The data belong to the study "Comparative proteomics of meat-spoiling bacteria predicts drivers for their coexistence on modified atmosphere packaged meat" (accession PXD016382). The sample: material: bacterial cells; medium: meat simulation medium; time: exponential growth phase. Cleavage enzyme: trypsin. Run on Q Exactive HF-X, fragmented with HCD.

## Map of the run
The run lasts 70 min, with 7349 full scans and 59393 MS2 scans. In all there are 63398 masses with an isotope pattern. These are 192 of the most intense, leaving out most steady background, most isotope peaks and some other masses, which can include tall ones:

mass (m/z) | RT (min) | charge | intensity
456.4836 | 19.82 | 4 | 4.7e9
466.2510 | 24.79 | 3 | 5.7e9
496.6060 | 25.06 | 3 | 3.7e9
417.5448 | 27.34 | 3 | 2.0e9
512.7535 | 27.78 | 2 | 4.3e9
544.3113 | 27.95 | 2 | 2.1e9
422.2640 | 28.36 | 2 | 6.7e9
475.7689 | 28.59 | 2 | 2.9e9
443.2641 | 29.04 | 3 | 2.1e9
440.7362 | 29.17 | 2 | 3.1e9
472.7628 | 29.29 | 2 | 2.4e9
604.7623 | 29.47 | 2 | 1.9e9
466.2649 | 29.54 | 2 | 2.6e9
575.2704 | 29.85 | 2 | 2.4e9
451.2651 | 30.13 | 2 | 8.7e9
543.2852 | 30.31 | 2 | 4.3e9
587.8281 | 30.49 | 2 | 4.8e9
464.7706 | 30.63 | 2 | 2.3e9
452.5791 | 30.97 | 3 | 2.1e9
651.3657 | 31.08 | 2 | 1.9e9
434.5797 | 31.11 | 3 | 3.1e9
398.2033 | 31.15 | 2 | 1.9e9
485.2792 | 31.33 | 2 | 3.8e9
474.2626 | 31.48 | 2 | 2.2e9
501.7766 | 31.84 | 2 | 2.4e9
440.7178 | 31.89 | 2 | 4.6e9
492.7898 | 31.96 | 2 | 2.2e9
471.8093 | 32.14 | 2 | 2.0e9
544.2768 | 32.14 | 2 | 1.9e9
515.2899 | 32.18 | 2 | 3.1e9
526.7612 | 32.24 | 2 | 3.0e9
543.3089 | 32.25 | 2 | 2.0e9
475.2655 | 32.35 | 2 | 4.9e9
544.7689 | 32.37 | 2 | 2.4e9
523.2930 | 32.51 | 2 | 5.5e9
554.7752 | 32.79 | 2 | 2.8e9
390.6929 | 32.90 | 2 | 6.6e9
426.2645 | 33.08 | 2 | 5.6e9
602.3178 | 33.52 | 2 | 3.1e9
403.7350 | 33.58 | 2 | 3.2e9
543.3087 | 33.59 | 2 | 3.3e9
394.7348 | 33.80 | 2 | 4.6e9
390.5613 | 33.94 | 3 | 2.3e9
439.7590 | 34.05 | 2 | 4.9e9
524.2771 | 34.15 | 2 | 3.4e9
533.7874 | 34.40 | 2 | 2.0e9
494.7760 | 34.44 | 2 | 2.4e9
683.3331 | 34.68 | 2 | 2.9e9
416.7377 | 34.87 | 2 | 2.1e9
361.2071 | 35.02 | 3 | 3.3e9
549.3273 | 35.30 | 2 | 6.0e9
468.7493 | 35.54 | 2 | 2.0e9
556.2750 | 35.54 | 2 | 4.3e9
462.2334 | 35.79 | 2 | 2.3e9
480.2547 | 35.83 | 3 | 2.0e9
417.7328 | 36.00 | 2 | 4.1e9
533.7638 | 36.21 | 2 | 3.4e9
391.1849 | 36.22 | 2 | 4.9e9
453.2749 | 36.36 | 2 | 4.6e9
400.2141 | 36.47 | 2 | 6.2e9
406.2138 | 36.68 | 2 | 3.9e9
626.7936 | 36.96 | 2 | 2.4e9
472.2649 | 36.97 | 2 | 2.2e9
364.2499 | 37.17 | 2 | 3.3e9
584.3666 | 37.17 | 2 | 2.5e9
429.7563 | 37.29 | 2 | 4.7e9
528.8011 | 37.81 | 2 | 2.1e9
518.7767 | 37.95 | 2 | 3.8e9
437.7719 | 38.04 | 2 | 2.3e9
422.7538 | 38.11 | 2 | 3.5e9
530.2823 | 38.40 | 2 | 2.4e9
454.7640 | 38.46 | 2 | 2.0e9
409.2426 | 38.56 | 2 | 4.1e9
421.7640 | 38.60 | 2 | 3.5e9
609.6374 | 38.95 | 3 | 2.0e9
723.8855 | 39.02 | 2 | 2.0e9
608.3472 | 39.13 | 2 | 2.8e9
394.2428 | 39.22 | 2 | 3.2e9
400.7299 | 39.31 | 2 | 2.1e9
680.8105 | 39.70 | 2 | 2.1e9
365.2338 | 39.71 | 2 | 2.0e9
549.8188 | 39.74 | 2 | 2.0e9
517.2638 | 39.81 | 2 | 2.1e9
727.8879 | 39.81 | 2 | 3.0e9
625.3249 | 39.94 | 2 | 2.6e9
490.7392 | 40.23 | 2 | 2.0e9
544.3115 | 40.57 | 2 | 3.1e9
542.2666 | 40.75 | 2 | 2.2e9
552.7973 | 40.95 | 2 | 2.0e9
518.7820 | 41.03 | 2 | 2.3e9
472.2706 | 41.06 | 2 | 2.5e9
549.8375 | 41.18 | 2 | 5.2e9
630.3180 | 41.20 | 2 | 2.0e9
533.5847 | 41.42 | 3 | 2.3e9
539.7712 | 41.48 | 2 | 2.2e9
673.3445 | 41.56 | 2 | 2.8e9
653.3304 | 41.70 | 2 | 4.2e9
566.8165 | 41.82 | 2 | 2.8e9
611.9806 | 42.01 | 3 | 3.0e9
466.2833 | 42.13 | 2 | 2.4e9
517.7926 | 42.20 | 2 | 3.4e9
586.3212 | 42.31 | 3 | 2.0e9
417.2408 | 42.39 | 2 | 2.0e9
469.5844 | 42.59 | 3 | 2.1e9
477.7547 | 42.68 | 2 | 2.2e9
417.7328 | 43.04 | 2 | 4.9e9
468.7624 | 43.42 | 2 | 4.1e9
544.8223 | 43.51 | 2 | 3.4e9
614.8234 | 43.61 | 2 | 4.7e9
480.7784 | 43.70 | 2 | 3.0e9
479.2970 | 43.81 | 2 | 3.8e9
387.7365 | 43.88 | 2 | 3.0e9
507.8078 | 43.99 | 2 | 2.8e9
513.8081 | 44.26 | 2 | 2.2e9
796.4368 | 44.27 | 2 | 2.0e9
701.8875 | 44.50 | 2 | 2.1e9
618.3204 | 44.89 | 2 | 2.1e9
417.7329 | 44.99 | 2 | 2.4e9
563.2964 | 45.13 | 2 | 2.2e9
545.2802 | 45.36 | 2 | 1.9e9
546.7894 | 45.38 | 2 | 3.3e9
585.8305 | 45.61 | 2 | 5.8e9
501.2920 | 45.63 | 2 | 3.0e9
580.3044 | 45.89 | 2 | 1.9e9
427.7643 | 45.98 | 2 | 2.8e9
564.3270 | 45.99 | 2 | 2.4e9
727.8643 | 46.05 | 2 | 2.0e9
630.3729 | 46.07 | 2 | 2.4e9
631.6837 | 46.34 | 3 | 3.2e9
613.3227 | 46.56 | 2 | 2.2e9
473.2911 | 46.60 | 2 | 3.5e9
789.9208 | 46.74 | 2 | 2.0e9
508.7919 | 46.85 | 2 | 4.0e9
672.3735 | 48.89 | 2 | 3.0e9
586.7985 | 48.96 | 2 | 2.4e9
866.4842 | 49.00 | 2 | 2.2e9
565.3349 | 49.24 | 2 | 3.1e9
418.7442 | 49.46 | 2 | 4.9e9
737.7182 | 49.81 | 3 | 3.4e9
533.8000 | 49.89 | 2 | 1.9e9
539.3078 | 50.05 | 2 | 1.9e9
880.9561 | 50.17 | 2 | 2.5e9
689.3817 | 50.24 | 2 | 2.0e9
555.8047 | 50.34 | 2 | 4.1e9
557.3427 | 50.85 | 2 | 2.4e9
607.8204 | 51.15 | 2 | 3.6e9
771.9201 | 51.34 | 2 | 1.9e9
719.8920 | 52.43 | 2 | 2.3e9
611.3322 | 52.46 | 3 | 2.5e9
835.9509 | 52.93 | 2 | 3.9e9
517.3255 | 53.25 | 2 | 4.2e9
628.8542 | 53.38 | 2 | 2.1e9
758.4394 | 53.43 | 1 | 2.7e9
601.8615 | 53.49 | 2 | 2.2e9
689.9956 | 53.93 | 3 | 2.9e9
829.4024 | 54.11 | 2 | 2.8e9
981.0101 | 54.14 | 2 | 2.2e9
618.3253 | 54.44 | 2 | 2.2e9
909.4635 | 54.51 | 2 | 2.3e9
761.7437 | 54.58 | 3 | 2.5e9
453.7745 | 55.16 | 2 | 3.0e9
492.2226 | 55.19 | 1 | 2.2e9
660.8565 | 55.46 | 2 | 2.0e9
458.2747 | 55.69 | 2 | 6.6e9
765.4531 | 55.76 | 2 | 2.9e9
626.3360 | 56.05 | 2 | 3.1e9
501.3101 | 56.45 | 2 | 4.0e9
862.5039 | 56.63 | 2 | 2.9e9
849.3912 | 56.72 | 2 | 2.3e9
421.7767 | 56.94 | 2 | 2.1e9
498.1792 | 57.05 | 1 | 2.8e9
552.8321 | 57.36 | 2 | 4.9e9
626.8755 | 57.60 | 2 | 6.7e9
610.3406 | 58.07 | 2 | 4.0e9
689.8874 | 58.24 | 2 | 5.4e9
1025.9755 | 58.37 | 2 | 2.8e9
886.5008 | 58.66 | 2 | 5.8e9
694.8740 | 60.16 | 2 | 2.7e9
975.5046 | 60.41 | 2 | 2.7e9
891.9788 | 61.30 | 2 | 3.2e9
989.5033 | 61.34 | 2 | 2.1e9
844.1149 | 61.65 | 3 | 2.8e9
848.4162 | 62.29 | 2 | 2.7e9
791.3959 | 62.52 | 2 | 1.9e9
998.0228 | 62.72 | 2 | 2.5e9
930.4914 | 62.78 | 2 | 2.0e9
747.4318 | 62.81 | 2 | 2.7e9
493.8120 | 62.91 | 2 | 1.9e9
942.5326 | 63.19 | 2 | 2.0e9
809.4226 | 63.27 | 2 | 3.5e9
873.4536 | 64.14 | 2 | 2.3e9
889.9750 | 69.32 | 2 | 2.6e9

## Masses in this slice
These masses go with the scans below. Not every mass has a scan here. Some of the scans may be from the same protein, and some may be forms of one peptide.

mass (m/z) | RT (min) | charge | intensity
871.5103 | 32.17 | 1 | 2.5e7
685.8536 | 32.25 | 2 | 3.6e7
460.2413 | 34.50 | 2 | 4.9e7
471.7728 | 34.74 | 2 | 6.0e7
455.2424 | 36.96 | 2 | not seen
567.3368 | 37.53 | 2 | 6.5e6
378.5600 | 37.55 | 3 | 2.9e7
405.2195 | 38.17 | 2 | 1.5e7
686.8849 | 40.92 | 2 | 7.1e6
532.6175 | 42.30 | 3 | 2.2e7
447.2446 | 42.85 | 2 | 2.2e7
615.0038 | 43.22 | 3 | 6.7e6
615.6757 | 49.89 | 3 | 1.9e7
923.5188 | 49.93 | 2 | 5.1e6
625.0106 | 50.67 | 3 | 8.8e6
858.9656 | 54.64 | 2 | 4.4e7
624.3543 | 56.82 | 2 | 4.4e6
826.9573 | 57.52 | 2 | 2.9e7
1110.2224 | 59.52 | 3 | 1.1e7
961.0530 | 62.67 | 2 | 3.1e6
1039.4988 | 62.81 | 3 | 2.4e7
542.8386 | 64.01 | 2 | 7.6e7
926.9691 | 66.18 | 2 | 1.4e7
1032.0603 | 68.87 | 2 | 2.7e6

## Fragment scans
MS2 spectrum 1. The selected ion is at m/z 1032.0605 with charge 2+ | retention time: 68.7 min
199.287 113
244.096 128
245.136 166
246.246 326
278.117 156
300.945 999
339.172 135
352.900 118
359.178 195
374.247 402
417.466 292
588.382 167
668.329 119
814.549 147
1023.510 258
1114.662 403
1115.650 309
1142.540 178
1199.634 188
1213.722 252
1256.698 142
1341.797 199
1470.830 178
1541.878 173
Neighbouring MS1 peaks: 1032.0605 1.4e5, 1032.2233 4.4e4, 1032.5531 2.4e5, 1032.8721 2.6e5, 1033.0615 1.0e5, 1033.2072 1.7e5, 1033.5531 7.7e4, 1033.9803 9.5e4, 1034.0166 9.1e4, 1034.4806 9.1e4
Best candidate: MLNYAEQVANDLLTIGAVK
ID confidence: very strong
Peak assignments:
b_2	245.136
b_3	359.178
y_4	374.247
y_6	588.382
y_8	814.549
y_11	1114.662
y_12	1213.722
y_13	1341.797
y_14	1470.830
y_15	1541.878

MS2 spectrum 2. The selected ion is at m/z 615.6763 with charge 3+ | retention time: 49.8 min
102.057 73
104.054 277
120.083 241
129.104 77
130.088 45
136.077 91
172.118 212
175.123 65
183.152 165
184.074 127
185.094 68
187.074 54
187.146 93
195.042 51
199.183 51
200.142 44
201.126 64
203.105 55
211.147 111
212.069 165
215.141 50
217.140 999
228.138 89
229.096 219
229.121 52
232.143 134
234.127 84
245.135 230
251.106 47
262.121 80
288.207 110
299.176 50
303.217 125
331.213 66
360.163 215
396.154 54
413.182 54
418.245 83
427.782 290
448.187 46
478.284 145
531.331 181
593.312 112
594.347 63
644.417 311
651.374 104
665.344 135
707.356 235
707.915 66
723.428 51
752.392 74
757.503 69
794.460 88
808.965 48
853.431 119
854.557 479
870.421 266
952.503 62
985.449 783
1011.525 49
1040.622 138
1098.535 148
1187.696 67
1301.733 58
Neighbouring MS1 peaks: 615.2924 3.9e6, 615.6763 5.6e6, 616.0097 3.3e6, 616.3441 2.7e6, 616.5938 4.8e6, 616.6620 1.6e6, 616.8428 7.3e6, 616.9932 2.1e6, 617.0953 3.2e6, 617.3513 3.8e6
Best candidate: NNTTINFGEPIIIDRK
ID confidence: very strong
Peak assignments:
Imm-E	102.057
Imm-F	120.083
y_1-H2O	129.104
y_1-NH3	130.088
b_2-NH3	212.069
b_2	229.096
y_2	303.217
b_4-H2O	413.182
y_3	418.245
y_7 2+	427.782
NFGE internal	448.187
y_4	531.331
y_10 2+	594.347
y_5	644.417
y_11 2+	651.374
y_12 2+	707.915
y_6	757.503
y_14 2+	808.965
y_7	854.557
y_9	1040.622
y_10	1187.696
y_11	1301.733

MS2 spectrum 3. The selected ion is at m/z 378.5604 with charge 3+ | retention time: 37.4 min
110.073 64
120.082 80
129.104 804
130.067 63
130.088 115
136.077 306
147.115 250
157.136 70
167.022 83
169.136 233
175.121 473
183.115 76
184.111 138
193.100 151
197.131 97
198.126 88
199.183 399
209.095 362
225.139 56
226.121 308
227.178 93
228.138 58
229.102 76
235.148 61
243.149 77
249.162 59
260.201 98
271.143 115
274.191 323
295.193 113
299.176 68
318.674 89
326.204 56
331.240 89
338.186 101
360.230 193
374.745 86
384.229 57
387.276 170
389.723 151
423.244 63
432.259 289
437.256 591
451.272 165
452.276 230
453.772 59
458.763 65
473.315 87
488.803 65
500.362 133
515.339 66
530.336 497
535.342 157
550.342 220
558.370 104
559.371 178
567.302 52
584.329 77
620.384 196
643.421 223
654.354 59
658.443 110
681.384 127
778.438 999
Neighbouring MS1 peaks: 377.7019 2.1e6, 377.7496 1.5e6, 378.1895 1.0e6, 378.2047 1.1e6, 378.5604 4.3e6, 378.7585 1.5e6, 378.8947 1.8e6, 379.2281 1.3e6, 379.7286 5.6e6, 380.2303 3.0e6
Best candidate: LNKPMIYVR
ID confidence: very strong
Peak assignments:
Imm-Y	136.077
y_1	175.121
b_2	228.138
y_2	274.191
y_6 2+	389.723
y_3	437.256
y_7 2+	453.772
y_4	550.342
b_5-NH3	567.302
b_5	584.329
y_5	681.384
y_6	778.438

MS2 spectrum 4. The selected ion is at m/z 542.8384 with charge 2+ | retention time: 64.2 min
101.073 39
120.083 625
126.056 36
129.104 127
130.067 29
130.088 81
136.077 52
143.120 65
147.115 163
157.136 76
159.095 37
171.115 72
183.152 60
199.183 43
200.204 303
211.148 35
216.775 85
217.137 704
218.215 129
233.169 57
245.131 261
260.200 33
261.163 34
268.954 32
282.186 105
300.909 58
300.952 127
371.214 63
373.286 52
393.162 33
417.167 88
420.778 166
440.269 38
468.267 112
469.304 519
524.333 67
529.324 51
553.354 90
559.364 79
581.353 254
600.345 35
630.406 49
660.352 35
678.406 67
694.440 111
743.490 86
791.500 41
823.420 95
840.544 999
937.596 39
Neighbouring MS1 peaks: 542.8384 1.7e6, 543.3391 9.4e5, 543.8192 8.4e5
Best candidate: FPPLAWLIK
ID confidence: very strong
Peak assignments:
Imm-F	120.083
y_1-H2O	129.104
y_1-NH3	130.088
y_1	147.115
Imm-W	159.095
PL-CO internal	183.152
PL internal	211.148
a_2	217.137
b_2	245.131
y_2	260.200
PLA internal	282.186
LAW internal	371.214
y_3	373.286
y_7 2+	420.778
PLAW internal	468.267
y_8 2+	469.304
y_4	559.364
PLAWL internal	581.353
y_5	630.406
PPLAWL internal	678.406
PLAWLI internal	694.440
y_6	743.490
y_7	840.544
y_8	937.596

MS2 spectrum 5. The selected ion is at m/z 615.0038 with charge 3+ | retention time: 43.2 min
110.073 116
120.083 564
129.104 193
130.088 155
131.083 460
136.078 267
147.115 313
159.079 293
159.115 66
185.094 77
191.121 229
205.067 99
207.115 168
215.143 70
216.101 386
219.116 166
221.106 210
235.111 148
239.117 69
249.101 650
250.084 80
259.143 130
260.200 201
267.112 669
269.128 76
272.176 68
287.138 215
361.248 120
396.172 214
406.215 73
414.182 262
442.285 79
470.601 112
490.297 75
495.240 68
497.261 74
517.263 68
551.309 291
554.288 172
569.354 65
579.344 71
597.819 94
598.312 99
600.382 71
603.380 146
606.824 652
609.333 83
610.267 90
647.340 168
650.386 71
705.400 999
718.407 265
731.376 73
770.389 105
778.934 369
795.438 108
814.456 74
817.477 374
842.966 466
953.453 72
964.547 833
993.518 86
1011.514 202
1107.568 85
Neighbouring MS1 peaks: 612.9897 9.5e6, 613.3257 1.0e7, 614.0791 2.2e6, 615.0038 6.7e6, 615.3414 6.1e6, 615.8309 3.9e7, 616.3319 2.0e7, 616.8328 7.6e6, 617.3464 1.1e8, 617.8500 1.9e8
Best candidate: SAGAFPVDRENVGPSVIK
ID confidence: strong
Peak assignments:
Imm-F	120.083
y_1-H2O	129.104
y_1-NH3	130.088
a_2	131.083
y_1	147.115
b_2	159.079
y_4-NH3 2+	215.143
b_3	216.101
a_4	259.143
y_2	260.200
b_4-H2O	269.128
b_4	287.138
y_6	600.382
prec-NH3 3+	609.333
y_13 2+	705.400
y_14 2+	778.934
y_15 2+	814.456
y_16 2+	842.966

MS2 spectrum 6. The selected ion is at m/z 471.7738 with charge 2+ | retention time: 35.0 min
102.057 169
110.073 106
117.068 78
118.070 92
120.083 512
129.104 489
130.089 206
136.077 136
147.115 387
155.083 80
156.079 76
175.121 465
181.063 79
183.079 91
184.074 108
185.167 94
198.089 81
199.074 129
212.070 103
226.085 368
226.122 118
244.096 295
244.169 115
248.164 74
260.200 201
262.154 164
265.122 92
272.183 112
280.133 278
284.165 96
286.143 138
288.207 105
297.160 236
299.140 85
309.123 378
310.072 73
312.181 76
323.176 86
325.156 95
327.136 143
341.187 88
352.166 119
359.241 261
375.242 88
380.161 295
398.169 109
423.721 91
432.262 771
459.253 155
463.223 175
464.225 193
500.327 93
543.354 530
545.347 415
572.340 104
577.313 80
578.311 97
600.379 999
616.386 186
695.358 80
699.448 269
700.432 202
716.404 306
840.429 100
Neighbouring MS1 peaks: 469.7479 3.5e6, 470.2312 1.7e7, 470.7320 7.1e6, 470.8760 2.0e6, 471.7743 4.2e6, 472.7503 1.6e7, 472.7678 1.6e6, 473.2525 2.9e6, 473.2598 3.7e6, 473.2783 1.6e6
Against scan 5, the neutral mass is about 900.46 Da lighter. The peaks in common include scan 5's y_1, y_2 and y_6.
Best candidate: ENVGPSVIK
ID confidence: very strong
Peak assignments:
a_1	102.057
y_1-H2O	129.104
y_1-NH3	130.089
y_1	147.115
b_2-H2O	226.085
b_2	244.096
y_2	260.200
y_5 2+	272.183
PSV internal	284.165
b_3-H2O	325.156
VGPS internal	341.187
y_5	543.354
y_6	600.379
y_7	699.448

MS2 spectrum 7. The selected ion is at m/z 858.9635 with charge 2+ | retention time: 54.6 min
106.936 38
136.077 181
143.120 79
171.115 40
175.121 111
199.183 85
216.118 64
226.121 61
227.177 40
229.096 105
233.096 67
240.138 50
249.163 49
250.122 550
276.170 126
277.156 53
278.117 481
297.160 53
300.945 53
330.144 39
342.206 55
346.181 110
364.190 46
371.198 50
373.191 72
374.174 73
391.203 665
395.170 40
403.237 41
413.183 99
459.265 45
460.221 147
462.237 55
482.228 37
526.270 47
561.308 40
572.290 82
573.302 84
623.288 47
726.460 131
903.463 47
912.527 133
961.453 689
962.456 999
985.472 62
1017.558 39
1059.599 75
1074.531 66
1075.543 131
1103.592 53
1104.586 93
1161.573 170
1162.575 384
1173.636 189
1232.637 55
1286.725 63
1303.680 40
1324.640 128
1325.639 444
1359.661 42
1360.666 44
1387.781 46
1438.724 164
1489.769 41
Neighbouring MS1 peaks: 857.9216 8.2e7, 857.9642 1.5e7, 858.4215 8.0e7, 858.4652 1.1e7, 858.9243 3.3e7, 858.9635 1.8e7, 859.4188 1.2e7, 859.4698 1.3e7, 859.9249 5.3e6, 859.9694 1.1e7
Compared with scan 2, this peptide measures about 128.09 Da lighter. Shared peaks include scan 2's b_2. Moved by the same mass: that scan's y_2 to 175.121 (y_1 here), y_4 to 403.237 (y_3 here), y_7 to 726.460 (y_6 here), y_9 to 912.527 (y_8 here), y_10 to 1059.599 (y_9 here).
Best candidate: NNTTINFGEPIIIDR
ID confidence: strong
Peak assignments:
y_1	175.121
b_2	229.096
b_3	330.144
y_3	403.237
b_4-H2O	413.183
b_5-H2O	526.270
y_6	726.460
y_8	912.527
y_9	1059.599
y_10	1173.636
y_11	1286.725
y_12	1387.781
Apparently also in the isolation window: NYLYSIPYEYYAR (2+), giving b_2 278.117, b_3 391.203, y_4 572.290, y_7 961.453, y_9 1161.573, y_10 1324.640

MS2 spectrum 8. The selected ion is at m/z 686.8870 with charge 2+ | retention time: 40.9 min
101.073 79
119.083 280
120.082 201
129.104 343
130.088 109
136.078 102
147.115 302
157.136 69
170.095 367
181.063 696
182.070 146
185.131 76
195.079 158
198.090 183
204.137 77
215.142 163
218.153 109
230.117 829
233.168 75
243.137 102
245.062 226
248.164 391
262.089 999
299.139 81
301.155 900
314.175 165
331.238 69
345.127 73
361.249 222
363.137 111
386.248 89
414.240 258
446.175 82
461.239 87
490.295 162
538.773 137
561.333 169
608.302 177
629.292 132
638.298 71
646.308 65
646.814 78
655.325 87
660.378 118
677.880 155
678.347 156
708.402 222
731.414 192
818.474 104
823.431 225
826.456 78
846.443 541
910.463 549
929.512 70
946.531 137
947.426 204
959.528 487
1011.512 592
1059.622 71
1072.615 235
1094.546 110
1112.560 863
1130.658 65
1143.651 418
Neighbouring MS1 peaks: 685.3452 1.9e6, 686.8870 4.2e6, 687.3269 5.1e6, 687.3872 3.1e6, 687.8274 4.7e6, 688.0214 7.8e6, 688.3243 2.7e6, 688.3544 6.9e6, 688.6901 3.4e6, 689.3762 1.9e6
Best candidate: TQALIDASNQIAK
ID confidence: very strong
Peak assignments:
Imm-Q	101.073
y_1-H2O	129.104
y_1-NH3	130.088
y_1	147.115
y_2	218.153
b_2	230.117
b_3	301.155
y_3	331.238
a_4	386.248
b_4	414.240
y_6	660.378
prec-H2O 2+	677.880
y_7	731.414
y_8	846.443
y_9	959.528
y_10	1072.615
y_11	1143.651
Apparently also in the isolation window: NM[+15.9949]TTSDFAEITK (2+), giving y_2 248.164, b_2 262.089, y_3 361.249, b_3 363.137, y_4 490.295, y_5 561.333, y_6 708.402, y_7 823.431, y_8 910.463, y_9 1011.512, y_10 1112.560

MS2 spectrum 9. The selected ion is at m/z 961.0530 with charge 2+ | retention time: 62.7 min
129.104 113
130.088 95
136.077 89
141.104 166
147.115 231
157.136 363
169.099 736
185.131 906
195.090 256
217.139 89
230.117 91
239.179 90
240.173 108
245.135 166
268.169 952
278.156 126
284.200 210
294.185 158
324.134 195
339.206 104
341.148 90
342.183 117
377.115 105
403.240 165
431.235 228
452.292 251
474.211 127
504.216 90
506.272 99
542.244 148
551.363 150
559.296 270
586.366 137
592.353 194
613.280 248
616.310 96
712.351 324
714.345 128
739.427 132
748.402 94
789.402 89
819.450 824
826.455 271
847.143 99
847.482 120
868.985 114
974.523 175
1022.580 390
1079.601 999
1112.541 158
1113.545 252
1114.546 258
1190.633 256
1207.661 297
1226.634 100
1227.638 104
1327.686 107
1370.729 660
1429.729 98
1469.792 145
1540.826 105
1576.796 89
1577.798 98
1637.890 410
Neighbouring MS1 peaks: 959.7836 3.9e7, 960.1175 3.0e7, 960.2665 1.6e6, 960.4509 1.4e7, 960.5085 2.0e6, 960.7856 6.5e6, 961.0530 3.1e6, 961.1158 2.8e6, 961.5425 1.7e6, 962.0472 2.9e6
Best candidate: AIVPAVYQGPVSFGQLFK
ID confidence: strong
Peak assignments:
y_1-H2O	129.104
y_1-NH3	130.088
Imm-Y	136.077
PA-CO internal	141.104
y_1	147.115
a_2	157.136
PA internal	169.099
b_2	185.131
VPA internal	268.169
b_3	284.200
y_2	294.185
PAVY internal	431.235
b_5	452.292
b_6	551.363
PAVYQ internal	559.296
y_5	592.353
y_6	739.427
y_15 2+	819.450
y_7	826.455
y_16 2+	868.985
y_9	1022.580
y_10	1079.601
y_11-NH3	1190.633
y_11	1207.661
y_12	1370.729
y_13	1469.792
y_14	1540.826
y_15	1637.890

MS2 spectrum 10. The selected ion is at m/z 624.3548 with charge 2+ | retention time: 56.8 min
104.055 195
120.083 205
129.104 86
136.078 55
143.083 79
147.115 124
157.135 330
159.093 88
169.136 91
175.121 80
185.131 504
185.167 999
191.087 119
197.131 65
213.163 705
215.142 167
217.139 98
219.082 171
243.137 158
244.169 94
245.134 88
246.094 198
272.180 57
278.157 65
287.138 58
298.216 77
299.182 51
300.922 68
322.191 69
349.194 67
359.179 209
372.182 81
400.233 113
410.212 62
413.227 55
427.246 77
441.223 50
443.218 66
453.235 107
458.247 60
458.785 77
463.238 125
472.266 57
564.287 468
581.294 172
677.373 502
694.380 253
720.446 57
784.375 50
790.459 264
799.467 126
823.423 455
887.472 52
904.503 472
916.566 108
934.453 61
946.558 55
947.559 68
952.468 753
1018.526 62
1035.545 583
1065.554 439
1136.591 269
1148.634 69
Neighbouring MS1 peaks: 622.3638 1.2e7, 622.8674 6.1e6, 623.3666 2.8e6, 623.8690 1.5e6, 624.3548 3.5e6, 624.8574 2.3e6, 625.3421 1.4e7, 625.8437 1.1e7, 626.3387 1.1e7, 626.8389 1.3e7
Best candidate: VLMNLITNAMK
ID confidence: very strong
Peak assignments:
Imm-M	104.055
y_1-H2O	129.104
y_1	147.115
a_2	185.167
IT-H2O internal	197.131
b_2	213.163
IT internal	215.142
LM-CO internal	217.139
LM internal	245.134
MN internal	246.094
y_2	278.157
TNA internal	287.138
y_3	349.194
LMN internal	359.179
b_4-NH3	441.223
b_4	458.247
y_4	463.238
LMNL internal	472.266
y_5	564.287
y_6	677.373
y_7	790.459
y_8-NH3	887.472
y_8	904.503
y_9-NH3	1018.526
y_9	1035.545
y_10	1148.634
Apparently also in the isolation window: IAIEELQMFR (2+), giving y_1 175.121, b_2 185.131, b_3 298.216, y_2 322.191, y_3 453.235, y_4 581.294, y_5 694.380, y_6 823.423, y_7 952.468, y_8 1065.554, y_9 1136.591

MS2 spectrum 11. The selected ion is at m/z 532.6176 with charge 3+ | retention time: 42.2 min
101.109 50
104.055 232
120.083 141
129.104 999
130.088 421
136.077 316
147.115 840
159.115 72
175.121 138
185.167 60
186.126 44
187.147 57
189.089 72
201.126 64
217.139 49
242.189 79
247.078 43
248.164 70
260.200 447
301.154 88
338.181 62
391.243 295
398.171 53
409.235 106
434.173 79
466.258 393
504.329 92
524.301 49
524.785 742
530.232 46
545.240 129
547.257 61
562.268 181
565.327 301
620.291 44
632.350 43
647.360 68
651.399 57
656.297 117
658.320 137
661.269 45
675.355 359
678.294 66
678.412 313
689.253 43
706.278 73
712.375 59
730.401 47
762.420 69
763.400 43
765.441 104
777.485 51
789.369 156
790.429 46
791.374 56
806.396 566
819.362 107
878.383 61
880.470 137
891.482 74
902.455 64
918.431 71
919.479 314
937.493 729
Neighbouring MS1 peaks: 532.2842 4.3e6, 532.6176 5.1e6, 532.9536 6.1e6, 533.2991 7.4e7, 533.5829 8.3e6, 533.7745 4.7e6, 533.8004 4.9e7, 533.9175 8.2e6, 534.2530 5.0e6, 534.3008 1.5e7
Best candidate: IPTDDNYVLVGPHR
ID confidence: very strong
Peak assignments:
Imm-Y	136.077
y_1	175.121
y_3	409.235
y_4	466.258
y_5	565.327
b_6	656.297
y_6	678.412
y_7	777.485
b_7	819.362
b_8	918.431
Apparently also in the isolation window: KGDNFIMLK (2+), giving y_1 147.115, b_2 186.126, y_2 260.200, b_3 301.154, y_3 391.243, y_4 504.329, b_5 562.268, y_5 651.399, b_6 675.355, y_6 765.441, b_7 806.396, y_7 880.470, b_8 919.479, y_8 937.493

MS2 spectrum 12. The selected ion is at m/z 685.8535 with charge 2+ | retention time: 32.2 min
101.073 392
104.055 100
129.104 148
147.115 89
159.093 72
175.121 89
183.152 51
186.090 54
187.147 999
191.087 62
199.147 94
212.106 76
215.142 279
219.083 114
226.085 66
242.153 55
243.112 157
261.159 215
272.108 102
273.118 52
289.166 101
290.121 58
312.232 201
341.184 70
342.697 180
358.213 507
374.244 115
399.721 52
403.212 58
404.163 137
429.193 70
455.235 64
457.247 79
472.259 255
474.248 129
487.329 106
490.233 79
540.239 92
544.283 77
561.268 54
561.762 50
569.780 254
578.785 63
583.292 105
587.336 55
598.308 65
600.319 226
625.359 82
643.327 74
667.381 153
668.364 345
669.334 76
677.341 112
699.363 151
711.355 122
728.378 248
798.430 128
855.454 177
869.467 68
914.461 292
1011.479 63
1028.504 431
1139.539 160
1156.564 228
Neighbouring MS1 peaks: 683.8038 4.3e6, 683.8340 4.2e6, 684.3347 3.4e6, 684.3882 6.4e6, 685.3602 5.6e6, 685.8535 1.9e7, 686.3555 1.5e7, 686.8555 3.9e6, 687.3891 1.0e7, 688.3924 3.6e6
Best candidate: TLQNWQQNPNK
ID confidence: very strong
Peak assignments:
Imm-Q	101.073
y_1-H2O	129.104
y_1	147.115
Imm-W	159.093
a_2	187.147
NP internal	212.106
b_2	215.142
LQ internal	242.153
QN internal	243.112
y_2	261.159
y_3-NH3	341.184
y_3	358.213
QNW internal	429.193
y_4-NH3	455.235
b_4	457.247
y_4	472.259
y_9 2+	578.785
y_5-NH3	583.292
y_5	600.319
b_5	643.327
prec-NH3 2+	677.341
y_6-NH3	711.355
y_6	728.378
y_7	914.461
y_8-NH3	1011.479
y_8	1028.504
y_9-NH3	1139.539
y_9	1156.564

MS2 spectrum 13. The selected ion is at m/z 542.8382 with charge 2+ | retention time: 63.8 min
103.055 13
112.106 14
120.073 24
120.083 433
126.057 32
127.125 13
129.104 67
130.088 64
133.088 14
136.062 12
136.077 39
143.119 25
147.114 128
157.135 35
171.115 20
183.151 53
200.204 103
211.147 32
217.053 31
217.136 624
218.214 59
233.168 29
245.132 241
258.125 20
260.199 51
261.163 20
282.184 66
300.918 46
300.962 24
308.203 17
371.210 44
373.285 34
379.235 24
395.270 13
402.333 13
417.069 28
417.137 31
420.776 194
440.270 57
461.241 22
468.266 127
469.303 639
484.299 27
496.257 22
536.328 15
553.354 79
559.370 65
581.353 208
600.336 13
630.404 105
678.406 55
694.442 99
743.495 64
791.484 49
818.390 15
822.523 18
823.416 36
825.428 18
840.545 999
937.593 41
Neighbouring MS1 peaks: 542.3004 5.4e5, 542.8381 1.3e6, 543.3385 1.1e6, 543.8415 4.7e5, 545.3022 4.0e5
Same precursor as scan 4 and at about the same time. The peaks in common include scan 4's y_3, y_4, y_5, y_6, y_7, y_7 2+, y_8 and y_8 2+.
Best candidate: FPPLAWLIK
ID confidence: very strong
Peak assignments:
Imm-F	120.083
y_1-H2O	129.104
y_1-NH3	130.088
y_1	147.114
PL-CO internal	183.151
PL internal	211.147
a_2	217.136
b_2	245.132
AW internal	258.125
y_2	260.199
PLA internal	282.184
PPL internal	308.203
LAW internal	371.210
y_3	373.285
PPLA internal	379.235
y_7 2+	420.776
PLAW internal	468.266
y_8 2+	469.303
LAWL internal	484.299
y_4	559.370
PLAWL internal	581.353
y_5	630.404
PPLAWL internal	678.406
PLAWLI internal	694.442
y_6	743.495
y_7	840.545
y_8	937.593

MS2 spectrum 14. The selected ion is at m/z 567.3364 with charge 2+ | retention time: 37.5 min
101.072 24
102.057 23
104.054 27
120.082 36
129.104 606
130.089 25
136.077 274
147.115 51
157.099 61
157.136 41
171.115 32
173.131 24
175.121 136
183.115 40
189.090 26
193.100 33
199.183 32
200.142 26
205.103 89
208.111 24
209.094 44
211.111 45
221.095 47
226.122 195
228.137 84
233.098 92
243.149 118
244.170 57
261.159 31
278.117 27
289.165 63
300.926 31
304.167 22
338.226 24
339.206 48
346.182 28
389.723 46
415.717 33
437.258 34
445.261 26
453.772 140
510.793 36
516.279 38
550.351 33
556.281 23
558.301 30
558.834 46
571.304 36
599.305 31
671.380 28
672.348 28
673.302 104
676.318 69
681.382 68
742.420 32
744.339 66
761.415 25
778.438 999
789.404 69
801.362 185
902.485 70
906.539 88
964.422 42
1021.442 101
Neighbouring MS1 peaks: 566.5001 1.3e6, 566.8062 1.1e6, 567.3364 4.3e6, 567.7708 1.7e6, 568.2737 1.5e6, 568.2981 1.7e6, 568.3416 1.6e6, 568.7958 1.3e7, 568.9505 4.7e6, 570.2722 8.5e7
Same neutral mass as scan 3, in a different charge state and at about the same time. Recurring here: scan 3's b_2, y_1, y_3, y_5, y_6, y_6 2+ and y_7 2+.
Best candidate: LNKPMIYVR
ID confidence: very strong
Peak assignments:
Imm-M	104.054
Imm-Y	136.077
y_1	175.121
a_2	200.142
b_2-NH3	211.111
b_2	228.137
NK internal	243.149
b_3-H2O	338.226
b_3-NH3	339.206
y_6 2+	389.723
y_3	437.258
y_7-NH3 2+	445.261
y_7 2+	453.772
y_8 2+	510.793
y_5	681.382
y_6-NH3	761.415
y_6	778.438
y_7	906.539

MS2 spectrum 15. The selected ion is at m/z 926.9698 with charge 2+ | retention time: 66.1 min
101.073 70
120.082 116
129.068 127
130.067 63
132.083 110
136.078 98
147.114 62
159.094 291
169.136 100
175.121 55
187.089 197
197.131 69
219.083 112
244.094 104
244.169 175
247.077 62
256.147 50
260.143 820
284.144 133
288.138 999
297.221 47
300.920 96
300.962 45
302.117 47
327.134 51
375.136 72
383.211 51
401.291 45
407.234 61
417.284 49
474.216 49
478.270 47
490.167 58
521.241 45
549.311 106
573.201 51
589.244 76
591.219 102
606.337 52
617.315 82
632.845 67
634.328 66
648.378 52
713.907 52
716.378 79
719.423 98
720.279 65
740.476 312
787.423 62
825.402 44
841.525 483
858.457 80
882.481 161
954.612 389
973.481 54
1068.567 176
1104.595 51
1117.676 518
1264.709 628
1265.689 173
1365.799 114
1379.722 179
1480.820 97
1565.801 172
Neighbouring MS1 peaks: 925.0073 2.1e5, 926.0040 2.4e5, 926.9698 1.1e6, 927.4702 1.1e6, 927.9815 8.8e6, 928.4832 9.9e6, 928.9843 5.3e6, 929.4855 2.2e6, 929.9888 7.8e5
Best candidate: TWWDPVWYAVAAYPK
ID confidence: very strong
Peak assignments:
Imm-Y	136.078
y_1	147.114
Imm-W	159.094
y_2	244.169
a_2	260.143
b_2	288.138
PVW internal	383.211
y_3	407.234
b_3	474.216
y_4	478.270
y_5	549.311
b_4	589.244
PVWYA internal	617.315
y_11 2+	632.845
y_6	648.378
y_7	719.423
y_8	882.481
y_9	1068.567
y_12	1379.722
y_13	1565.801

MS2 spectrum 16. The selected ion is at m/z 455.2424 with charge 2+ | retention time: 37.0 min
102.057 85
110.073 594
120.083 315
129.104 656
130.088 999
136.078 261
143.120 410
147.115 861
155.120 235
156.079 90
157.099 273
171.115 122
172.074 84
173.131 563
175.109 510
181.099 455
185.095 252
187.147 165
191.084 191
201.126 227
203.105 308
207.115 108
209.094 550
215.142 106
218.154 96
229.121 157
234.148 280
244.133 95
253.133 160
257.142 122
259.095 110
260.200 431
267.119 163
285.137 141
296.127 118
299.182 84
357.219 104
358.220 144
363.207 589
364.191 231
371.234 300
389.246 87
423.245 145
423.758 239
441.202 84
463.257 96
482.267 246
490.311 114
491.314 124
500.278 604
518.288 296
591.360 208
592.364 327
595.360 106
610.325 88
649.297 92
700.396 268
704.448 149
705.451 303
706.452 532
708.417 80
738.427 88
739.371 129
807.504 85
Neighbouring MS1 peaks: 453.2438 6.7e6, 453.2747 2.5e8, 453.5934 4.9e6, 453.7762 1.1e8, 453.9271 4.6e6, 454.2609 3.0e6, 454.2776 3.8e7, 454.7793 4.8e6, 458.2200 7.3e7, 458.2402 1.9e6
Best candidate: GIEFASSAK
ID confidence: moderate
Other contenders: HFIFM[+15.9949]AK, very weak
More than one peptide fits the precursor and some of the fragments.
Peak assignments for the first candidate:
Imm-E	102.057
Imm-F	120.083
y_1-H2O	129.104
y_1-NH3	130.088
a_2	143.120
y_1	147.115
b_2	171.115
y_2-NH3	201.126
y_2	218.154
y_5	463.257
y_6	610.325
y_7	739.371

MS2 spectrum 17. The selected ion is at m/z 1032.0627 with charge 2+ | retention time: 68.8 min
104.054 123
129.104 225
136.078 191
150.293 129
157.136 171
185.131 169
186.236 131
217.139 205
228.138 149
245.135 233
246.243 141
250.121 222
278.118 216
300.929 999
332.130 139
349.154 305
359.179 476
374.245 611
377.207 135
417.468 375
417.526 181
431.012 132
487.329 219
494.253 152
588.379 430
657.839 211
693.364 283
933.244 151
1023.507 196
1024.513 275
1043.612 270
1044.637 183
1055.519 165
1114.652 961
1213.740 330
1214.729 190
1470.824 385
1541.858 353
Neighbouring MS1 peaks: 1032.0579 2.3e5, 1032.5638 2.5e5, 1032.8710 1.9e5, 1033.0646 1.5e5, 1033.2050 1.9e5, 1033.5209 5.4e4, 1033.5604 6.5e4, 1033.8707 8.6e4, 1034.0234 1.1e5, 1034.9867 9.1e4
The same precursor as scan 1 and at about the same time. Shared peaks include scan 1's b_2, b_3, y_4, y_6, y_11, y_12, y_14 and y_15.
Best candidate: MLNYAEQVANDLLTIGAVK
ID confidence: very strong
Peak assignments:
Imm-M	104.054
y_1-H2O	129.104
Imm-Y	136.078
a_2	217.139
LN internal	228.138
b_2	245.135
NY-CO internal	250.121
NY internal	278.118
NYA internal	349.154
b_3	359.179
y_4	374.245
y_5	487.329
y_6	588.379
y_10	1043.612
y_11	1114.652
y_12	1213.740
y_14	1470.824
y_15	1541.858

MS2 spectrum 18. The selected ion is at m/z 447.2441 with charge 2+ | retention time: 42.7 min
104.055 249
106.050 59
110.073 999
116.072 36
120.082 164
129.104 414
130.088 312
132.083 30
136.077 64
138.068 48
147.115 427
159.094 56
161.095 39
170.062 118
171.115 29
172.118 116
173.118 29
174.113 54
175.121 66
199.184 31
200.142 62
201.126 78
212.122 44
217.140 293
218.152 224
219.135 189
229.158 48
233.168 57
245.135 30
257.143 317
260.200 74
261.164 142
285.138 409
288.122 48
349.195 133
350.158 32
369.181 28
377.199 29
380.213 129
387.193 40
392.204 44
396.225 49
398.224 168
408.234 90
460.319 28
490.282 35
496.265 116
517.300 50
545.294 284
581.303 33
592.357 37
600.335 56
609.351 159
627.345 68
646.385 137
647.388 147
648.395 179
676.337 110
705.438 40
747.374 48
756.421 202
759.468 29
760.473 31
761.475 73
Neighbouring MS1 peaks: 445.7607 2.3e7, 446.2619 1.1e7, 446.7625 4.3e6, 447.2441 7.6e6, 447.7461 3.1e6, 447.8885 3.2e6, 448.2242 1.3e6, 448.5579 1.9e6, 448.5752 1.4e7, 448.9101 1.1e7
Best candidate: HFIFMAK
ID confidence: very strong
Peak assignments:
Imm-M	104.055
Imm-H	110.073
Imm-F	120.082
y_1-H2O	129.104
y_1-NH3	130.088
y_1	147.115
y_2-H2O	200.142
y_2-NH3	201.126
y_2	218.152
FI-CO internal	233.168
a_2	257.143
FI internal	261.164
b_2	285.138
y_3	349.195
FMA internal	350.158
b_3-H2O	380.213
IFM internal	392.204
b_3	398.224
FIF internal	408.234
y_4	496.265
a_4	517.300
b_4	545.294
y_5	609.351
b_5	676.337
b_6	747.374
y_6	756.421

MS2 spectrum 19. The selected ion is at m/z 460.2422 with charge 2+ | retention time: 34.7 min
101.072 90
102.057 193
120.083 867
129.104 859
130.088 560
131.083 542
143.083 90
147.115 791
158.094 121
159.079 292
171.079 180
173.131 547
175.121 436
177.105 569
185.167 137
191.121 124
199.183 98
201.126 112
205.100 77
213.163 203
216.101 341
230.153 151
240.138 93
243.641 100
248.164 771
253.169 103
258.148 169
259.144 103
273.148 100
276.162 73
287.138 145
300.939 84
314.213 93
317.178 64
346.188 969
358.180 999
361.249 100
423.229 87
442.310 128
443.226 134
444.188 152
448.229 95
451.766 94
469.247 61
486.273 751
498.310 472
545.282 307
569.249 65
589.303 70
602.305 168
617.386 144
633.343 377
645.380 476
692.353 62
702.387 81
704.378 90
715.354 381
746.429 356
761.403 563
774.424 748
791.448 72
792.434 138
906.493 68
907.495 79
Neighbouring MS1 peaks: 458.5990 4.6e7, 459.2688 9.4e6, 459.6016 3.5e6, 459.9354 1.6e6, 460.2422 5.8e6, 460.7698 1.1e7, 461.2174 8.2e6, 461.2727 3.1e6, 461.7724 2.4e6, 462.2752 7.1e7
Relative to scan 5, this peptide measures about 923.52 Da lighter. The peaks in common include that scan's b_2, b_3 and b_4. Shifted by that mass, divided by the ion's charge: that scan's y_13 2+ to 243.641 (y_4 2+ here), y_14 2+ to 317.178 (y_5 2+ here).
Best candidate: SAGAFPVDR
ID confidence: very strong
Peak assignments:
Imm-F	120.083
a_2	131.083
y_1-NH3	158.094
b_2	159.079
y_1	175.121
b_3	216.101
y_4 2+	243.641
a_4	259.144
b_4	287.138
y_5 2+	317.178
y_4-NH3	469.247
y_4	486.273
y_5	633.343
y_6	704.378
y_7	761.403

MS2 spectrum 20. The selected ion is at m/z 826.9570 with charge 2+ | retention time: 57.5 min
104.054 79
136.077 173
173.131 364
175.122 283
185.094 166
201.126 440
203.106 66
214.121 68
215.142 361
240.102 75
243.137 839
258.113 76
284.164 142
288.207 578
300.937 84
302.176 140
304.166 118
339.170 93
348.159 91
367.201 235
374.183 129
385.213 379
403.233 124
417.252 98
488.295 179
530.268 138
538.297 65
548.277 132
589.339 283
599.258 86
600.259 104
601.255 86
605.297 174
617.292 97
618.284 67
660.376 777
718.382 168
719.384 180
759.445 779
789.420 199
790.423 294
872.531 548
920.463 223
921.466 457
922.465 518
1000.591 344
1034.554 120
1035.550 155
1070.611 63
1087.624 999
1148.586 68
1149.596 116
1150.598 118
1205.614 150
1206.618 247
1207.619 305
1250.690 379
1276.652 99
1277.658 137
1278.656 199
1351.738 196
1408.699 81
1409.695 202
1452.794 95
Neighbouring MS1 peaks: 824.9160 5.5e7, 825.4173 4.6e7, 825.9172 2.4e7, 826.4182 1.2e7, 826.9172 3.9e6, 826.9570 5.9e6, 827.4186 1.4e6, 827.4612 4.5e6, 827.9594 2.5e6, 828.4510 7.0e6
Best candidate: SLTTYSQLVATAIER
ID confidence: very strong
Peak assignments:
Imm-Y	136.077
a_2	173.131
y_1	175.122
TT-H2O internal	185.094
b_2	201.126
TT internal	203.106
LT internal	215.142
IE internal	243.137
b_3-H2O	284.164
b_3	302.176
y_2	304.166
b_4-H2O	385.213
y_3	417.252
b_5-H2O	548.277
y_5	589.339
y_6	660.376
y_13-NH3 2+	718.382
y_7	759.445
y_8	872.531
y_9	1000.591
y_10	1087.624
y_11	1250.690
y_12	1351.738
y_13	1452.794

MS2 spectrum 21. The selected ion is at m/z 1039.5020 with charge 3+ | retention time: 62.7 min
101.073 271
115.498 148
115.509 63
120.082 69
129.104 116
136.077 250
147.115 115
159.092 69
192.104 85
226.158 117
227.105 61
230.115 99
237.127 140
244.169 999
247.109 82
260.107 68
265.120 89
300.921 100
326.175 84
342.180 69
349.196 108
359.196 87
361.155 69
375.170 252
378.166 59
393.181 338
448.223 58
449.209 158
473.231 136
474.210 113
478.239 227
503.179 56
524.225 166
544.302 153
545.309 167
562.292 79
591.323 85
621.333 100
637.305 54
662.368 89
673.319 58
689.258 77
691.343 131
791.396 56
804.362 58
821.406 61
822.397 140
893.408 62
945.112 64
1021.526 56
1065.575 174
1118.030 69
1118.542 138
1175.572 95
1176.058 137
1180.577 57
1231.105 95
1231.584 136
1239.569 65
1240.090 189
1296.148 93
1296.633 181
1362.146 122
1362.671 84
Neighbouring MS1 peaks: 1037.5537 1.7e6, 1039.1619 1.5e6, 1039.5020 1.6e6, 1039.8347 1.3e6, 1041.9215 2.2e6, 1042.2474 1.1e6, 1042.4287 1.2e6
Best candidate: YTQMIQDAFDQLDHEVDPTFVYVDPK selected as M+2
ID confidence: weak
Other contenders: YTQMIQDAFDQ[+0.9840]LDHEVDPTFVYVDPK selected as M+1, weak; YTQMIQ[+0.9840]DAFDQLDHEVDPTFVYVDPK selected as M+1, very weak
The extra dalton could be deamidation or an isotope peak.
Peak assignments for the first candidate:
Imm-Q	101.073
Imm-F	120.082
y_1-H2O	129.104
Imm-Y	136.077
y_1	147.115
y_2-H2O	226.158
TQ internal	230.115
a_2	237.127
y_2	244.169
b_2-H2O	247.109
QM internal	260.107
b_2	265.120
y_3	359.196
TQM internal	361.155
b_3-H2O	375.170
b_3	393.181
b_4	524.225
y_5	621.333
b_5	637.305
y_14-NH3 2+	822.397
y_9	1065.575
y_19 2+	1118.030
y_20 2+	1175.572
y_10	1180.577
y_21 2+	1239.569
y_22 2+	1296.148

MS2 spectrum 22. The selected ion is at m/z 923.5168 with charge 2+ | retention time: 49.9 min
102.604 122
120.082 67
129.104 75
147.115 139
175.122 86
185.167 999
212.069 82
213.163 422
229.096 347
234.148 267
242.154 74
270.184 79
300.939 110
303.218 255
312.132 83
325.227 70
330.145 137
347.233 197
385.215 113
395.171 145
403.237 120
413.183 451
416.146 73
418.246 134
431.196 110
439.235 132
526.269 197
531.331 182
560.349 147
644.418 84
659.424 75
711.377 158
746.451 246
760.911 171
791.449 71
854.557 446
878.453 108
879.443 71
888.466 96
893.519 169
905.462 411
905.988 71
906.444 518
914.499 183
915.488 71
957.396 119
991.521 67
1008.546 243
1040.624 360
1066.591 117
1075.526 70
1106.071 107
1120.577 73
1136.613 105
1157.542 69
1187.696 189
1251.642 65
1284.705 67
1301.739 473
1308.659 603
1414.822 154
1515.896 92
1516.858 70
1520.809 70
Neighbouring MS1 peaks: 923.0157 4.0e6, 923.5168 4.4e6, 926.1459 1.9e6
Best candidate: NNTTINFGEPIIIDRK selected as M+1
ID confidence: strong
Peak assignments:
Imm-F	120.082
y_1-H2O	129.104
y_1	147.115
b_2-NH3	212.069
b_2	229.096
y_2	303.218
b_3-H2O	312.132
b_3	330.145
b_4-H2O	413.183
y_3	418.246
b_4	431.196
b_5-H2O	526.269
y_4	531.331
y_5	644.418
y_7	854.557
prec-NH3 2+	914.499
y_9	1040.624
y_10	1187.696
y_11-NH3	1284.705
y_11	1301.739
y_12	1414.822

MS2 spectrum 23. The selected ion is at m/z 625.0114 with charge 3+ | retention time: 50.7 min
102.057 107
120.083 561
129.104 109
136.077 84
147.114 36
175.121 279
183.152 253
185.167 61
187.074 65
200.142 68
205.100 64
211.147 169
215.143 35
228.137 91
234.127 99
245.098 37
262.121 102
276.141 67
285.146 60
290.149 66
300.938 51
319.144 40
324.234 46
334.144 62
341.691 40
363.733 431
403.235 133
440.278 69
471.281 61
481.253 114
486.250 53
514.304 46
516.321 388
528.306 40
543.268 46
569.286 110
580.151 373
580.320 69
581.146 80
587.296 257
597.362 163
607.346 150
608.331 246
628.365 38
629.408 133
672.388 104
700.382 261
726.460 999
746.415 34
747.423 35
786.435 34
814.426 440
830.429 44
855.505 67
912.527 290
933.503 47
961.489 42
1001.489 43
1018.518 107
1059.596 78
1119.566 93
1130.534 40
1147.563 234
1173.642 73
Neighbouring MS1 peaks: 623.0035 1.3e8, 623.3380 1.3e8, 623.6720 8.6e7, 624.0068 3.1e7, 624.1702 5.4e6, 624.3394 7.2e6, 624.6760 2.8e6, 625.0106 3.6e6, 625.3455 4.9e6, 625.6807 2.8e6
Against scan 7, this peptide measures about 156.10 Da heavier. The peaks in common include that scan's y_1, y_3, y_6, y_8, y_9 and y_10. Shifted by that mass: that scan's b_3 to 486.250 (b_4 here).
Best candidate: RNNTTINFGEPIIIDR
ID confidence: very strong
Peak assignments:
Imm-E	102.057
Imm-F	120.083
y_1	175.121
PI-CO internal	183.152
GE internal	187.074
IN-CO internal	200.142
FG internal	205.100
PI internal	211.147
TI internal	215.143
IN internal	228.137
NF-CO internal	234.127
NF internal	262.121
b_5-H2O 2+	285.146
y_2	290.149
NFG internal	319.144
PII internal	324.234
FGE internal	334.144
b_6-H2O 2+	341.691
y_6 2+	363.733
y_3	403.235
b_8 2+	481.253
b_4	486.250
y_4	516.321
b_5-H2O	569.286
b_5	587.296
y_5	629.408
a_6	672.388
b_6	700.382
y_6	726.460
a_7	786.435
b_7	814.426
y_7	855.505
y_8	912.527
a_8	933.503
b_8	961.489
b_9-NH3	1001.489
b_9	1018.518
y_9	1059.596
a_10	1119.566
b_10-NH3	1130.534
b_10	1147.563
y_10	1173.642

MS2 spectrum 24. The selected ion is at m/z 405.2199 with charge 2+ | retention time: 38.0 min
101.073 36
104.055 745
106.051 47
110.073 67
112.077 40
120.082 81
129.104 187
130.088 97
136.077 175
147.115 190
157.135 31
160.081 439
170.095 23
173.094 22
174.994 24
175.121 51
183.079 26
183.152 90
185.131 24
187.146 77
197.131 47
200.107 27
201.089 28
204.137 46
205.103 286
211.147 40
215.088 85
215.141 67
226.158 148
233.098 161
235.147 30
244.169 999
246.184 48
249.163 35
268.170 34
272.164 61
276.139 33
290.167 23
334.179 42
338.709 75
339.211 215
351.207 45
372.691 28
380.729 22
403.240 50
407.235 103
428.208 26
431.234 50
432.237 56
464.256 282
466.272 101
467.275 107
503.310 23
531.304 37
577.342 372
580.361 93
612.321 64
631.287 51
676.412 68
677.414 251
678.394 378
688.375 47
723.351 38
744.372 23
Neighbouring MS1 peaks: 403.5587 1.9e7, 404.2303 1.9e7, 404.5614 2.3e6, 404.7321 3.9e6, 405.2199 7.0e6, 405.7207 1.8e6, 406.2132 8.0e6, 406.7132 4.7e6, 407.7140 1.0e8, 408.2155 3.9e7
Best candidate: MTIGYPK
ID confidence: very strong
Peak assignments:
Imm-M	104.055
y_1-H2O	129.104
y_1-NH3	130.088
Imm-Y	136.077
y_1	147.115
TI-CO internal	187.146
TI-H2O internal	197.131
a_2	205.103
b_2-H2O	215.088
TI internal	215.141
y_2-H2O	226.158
b_2	233.098
y_2	244.169
TIG internal	272.164
IGY internal	334.179
y_3	407.235
IGYP internal	431.234
y_4	464.256
y_5	577.342
y_6	678.394

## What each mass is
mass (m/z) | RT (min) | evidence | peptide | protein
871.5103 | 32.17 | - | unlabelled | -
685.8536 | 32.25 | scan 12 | TLQNWQQNPNK | pyrE
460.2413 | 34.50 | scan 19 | SAGAFPVDR | 1-acyl-sn-glycerol-3-phosphate acyltransferase (A0A9Q3SZD6)
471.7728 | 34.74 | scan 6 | ENVGPSVIK | 1-acyl-sn-glycerol-3-phosphate acyltransferase (A0A9Q3SZD6)
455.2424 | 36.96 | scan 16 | GIEFASSAK (uncertain) | rpsP, if the peptide is right
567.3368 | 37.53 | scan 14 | LNKPMIYVR | pyrE
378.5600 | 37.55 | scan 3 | LNKPMIYVR | pyrE
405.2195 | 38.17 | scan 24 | MTIGYPK | pyrE
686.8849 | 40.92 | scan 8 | TQALIDASNQIAK | histidine kinase (A0A9Q3SW58)
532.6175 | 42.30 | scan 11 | IPTDDNYVLVGPHR | 1-acyl-sn-glycerol-3-phosphate acyltransferase (A0A9Q3SZD6)
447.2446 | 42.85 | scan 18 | HFIFMAK | 1-acyl-sn-glycerol-3-phosphate acyltransferase (A0A9Q3SZD6)
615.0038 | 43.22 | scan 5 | SAGAFPVDRENVGPSVIK | 1-acyl-sn-glycerol-3-phosphate acyltransferase (A0A9Q3SZD6)
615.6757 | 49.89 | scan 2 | NNTTINFGEPIIIDRK | 1-acyl-sn-glycerol-3-phosphate acyltransferase (A0A9Q3SZD6)
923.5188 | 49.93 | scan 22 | NNTTINFGEPIIIDRK selected as M+1 | 1-acyl-sn-glycerol-3-phosphate acyltransferase (A0A9Q3SZD6)
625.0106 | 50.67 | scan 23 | RNNTTINFGEPIIIDR | 1-acyl-sn-glycerol-3-phosphate acyltransferase (A0A9Q3SZD6)
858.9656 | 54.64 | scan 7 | NNTTINFGEPIIIDR | 1-acyl-sn-glycerol-3-phosphate acyltransferase (A0A9Q3SZD6)
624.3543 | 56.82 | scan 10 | VLMNLITNAMK | histidine kinase (A0A9Q3SW58)
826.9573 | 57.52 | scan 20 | SLTTYSQLVATAIER | pyrE
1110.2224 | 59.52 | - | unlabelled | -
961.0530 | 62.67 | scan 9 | AIVPAVYQGPVSFGQLFK | 1-acyl-sn-glycerol-3-phosphate acyltransferase (A0A9Q3SZD6)
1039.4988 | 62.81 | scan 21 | YTQMIQDAFDQLDHEVDPTFVYVDPK selected as M+2 (uncertain) | 1-acyl-sn-glycerol-3-phosphate acyltransferase (A0A9Q3SZD6)
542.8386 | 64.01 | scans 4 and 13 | FPPLAWLIK | 1-acyl-sn-glycerol-3-phosphate acyltransferase (A0A9Q3SZD6)
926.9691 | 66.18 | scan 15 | TWWDPVWYAVAAYPK | 1-acyl-sn-glycerol-3-phosphate acyltransferase (A0A9Q3SZD6)
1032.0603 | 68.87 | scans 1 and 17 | MLNYAEQVANDLLTIGAVK | pyrE

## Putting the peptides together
- Scans 1, 3, 12, 14, 17, 20 and 24: 5 peptides of Orotate phosphoribosyltransferase (pyrE, A0A9Q3SYP2). These scans cover residues 1-19, 42-48, 89-97, 173-187 and 197-207 of its 210 residues.
- Scans 2, 4, 5, 6, 7, 9, 11, 13, 15, 18, 19, 21, 22 and 23: 12 peptides of 1-acyl-sn-glycerol-3-phosphate acyltransferase (C122C_1238, A0A9Q3SZD6). These scans cover residues 30-65, 71-97, 137-171 and 182-207 of its 211 residues.
- Scans 8 and 10: 2 peptides of histidine kinase (C122C_0780, A0A9Q3SW58). These scans cover residues 108-120 and 257-267 of its 361 residues.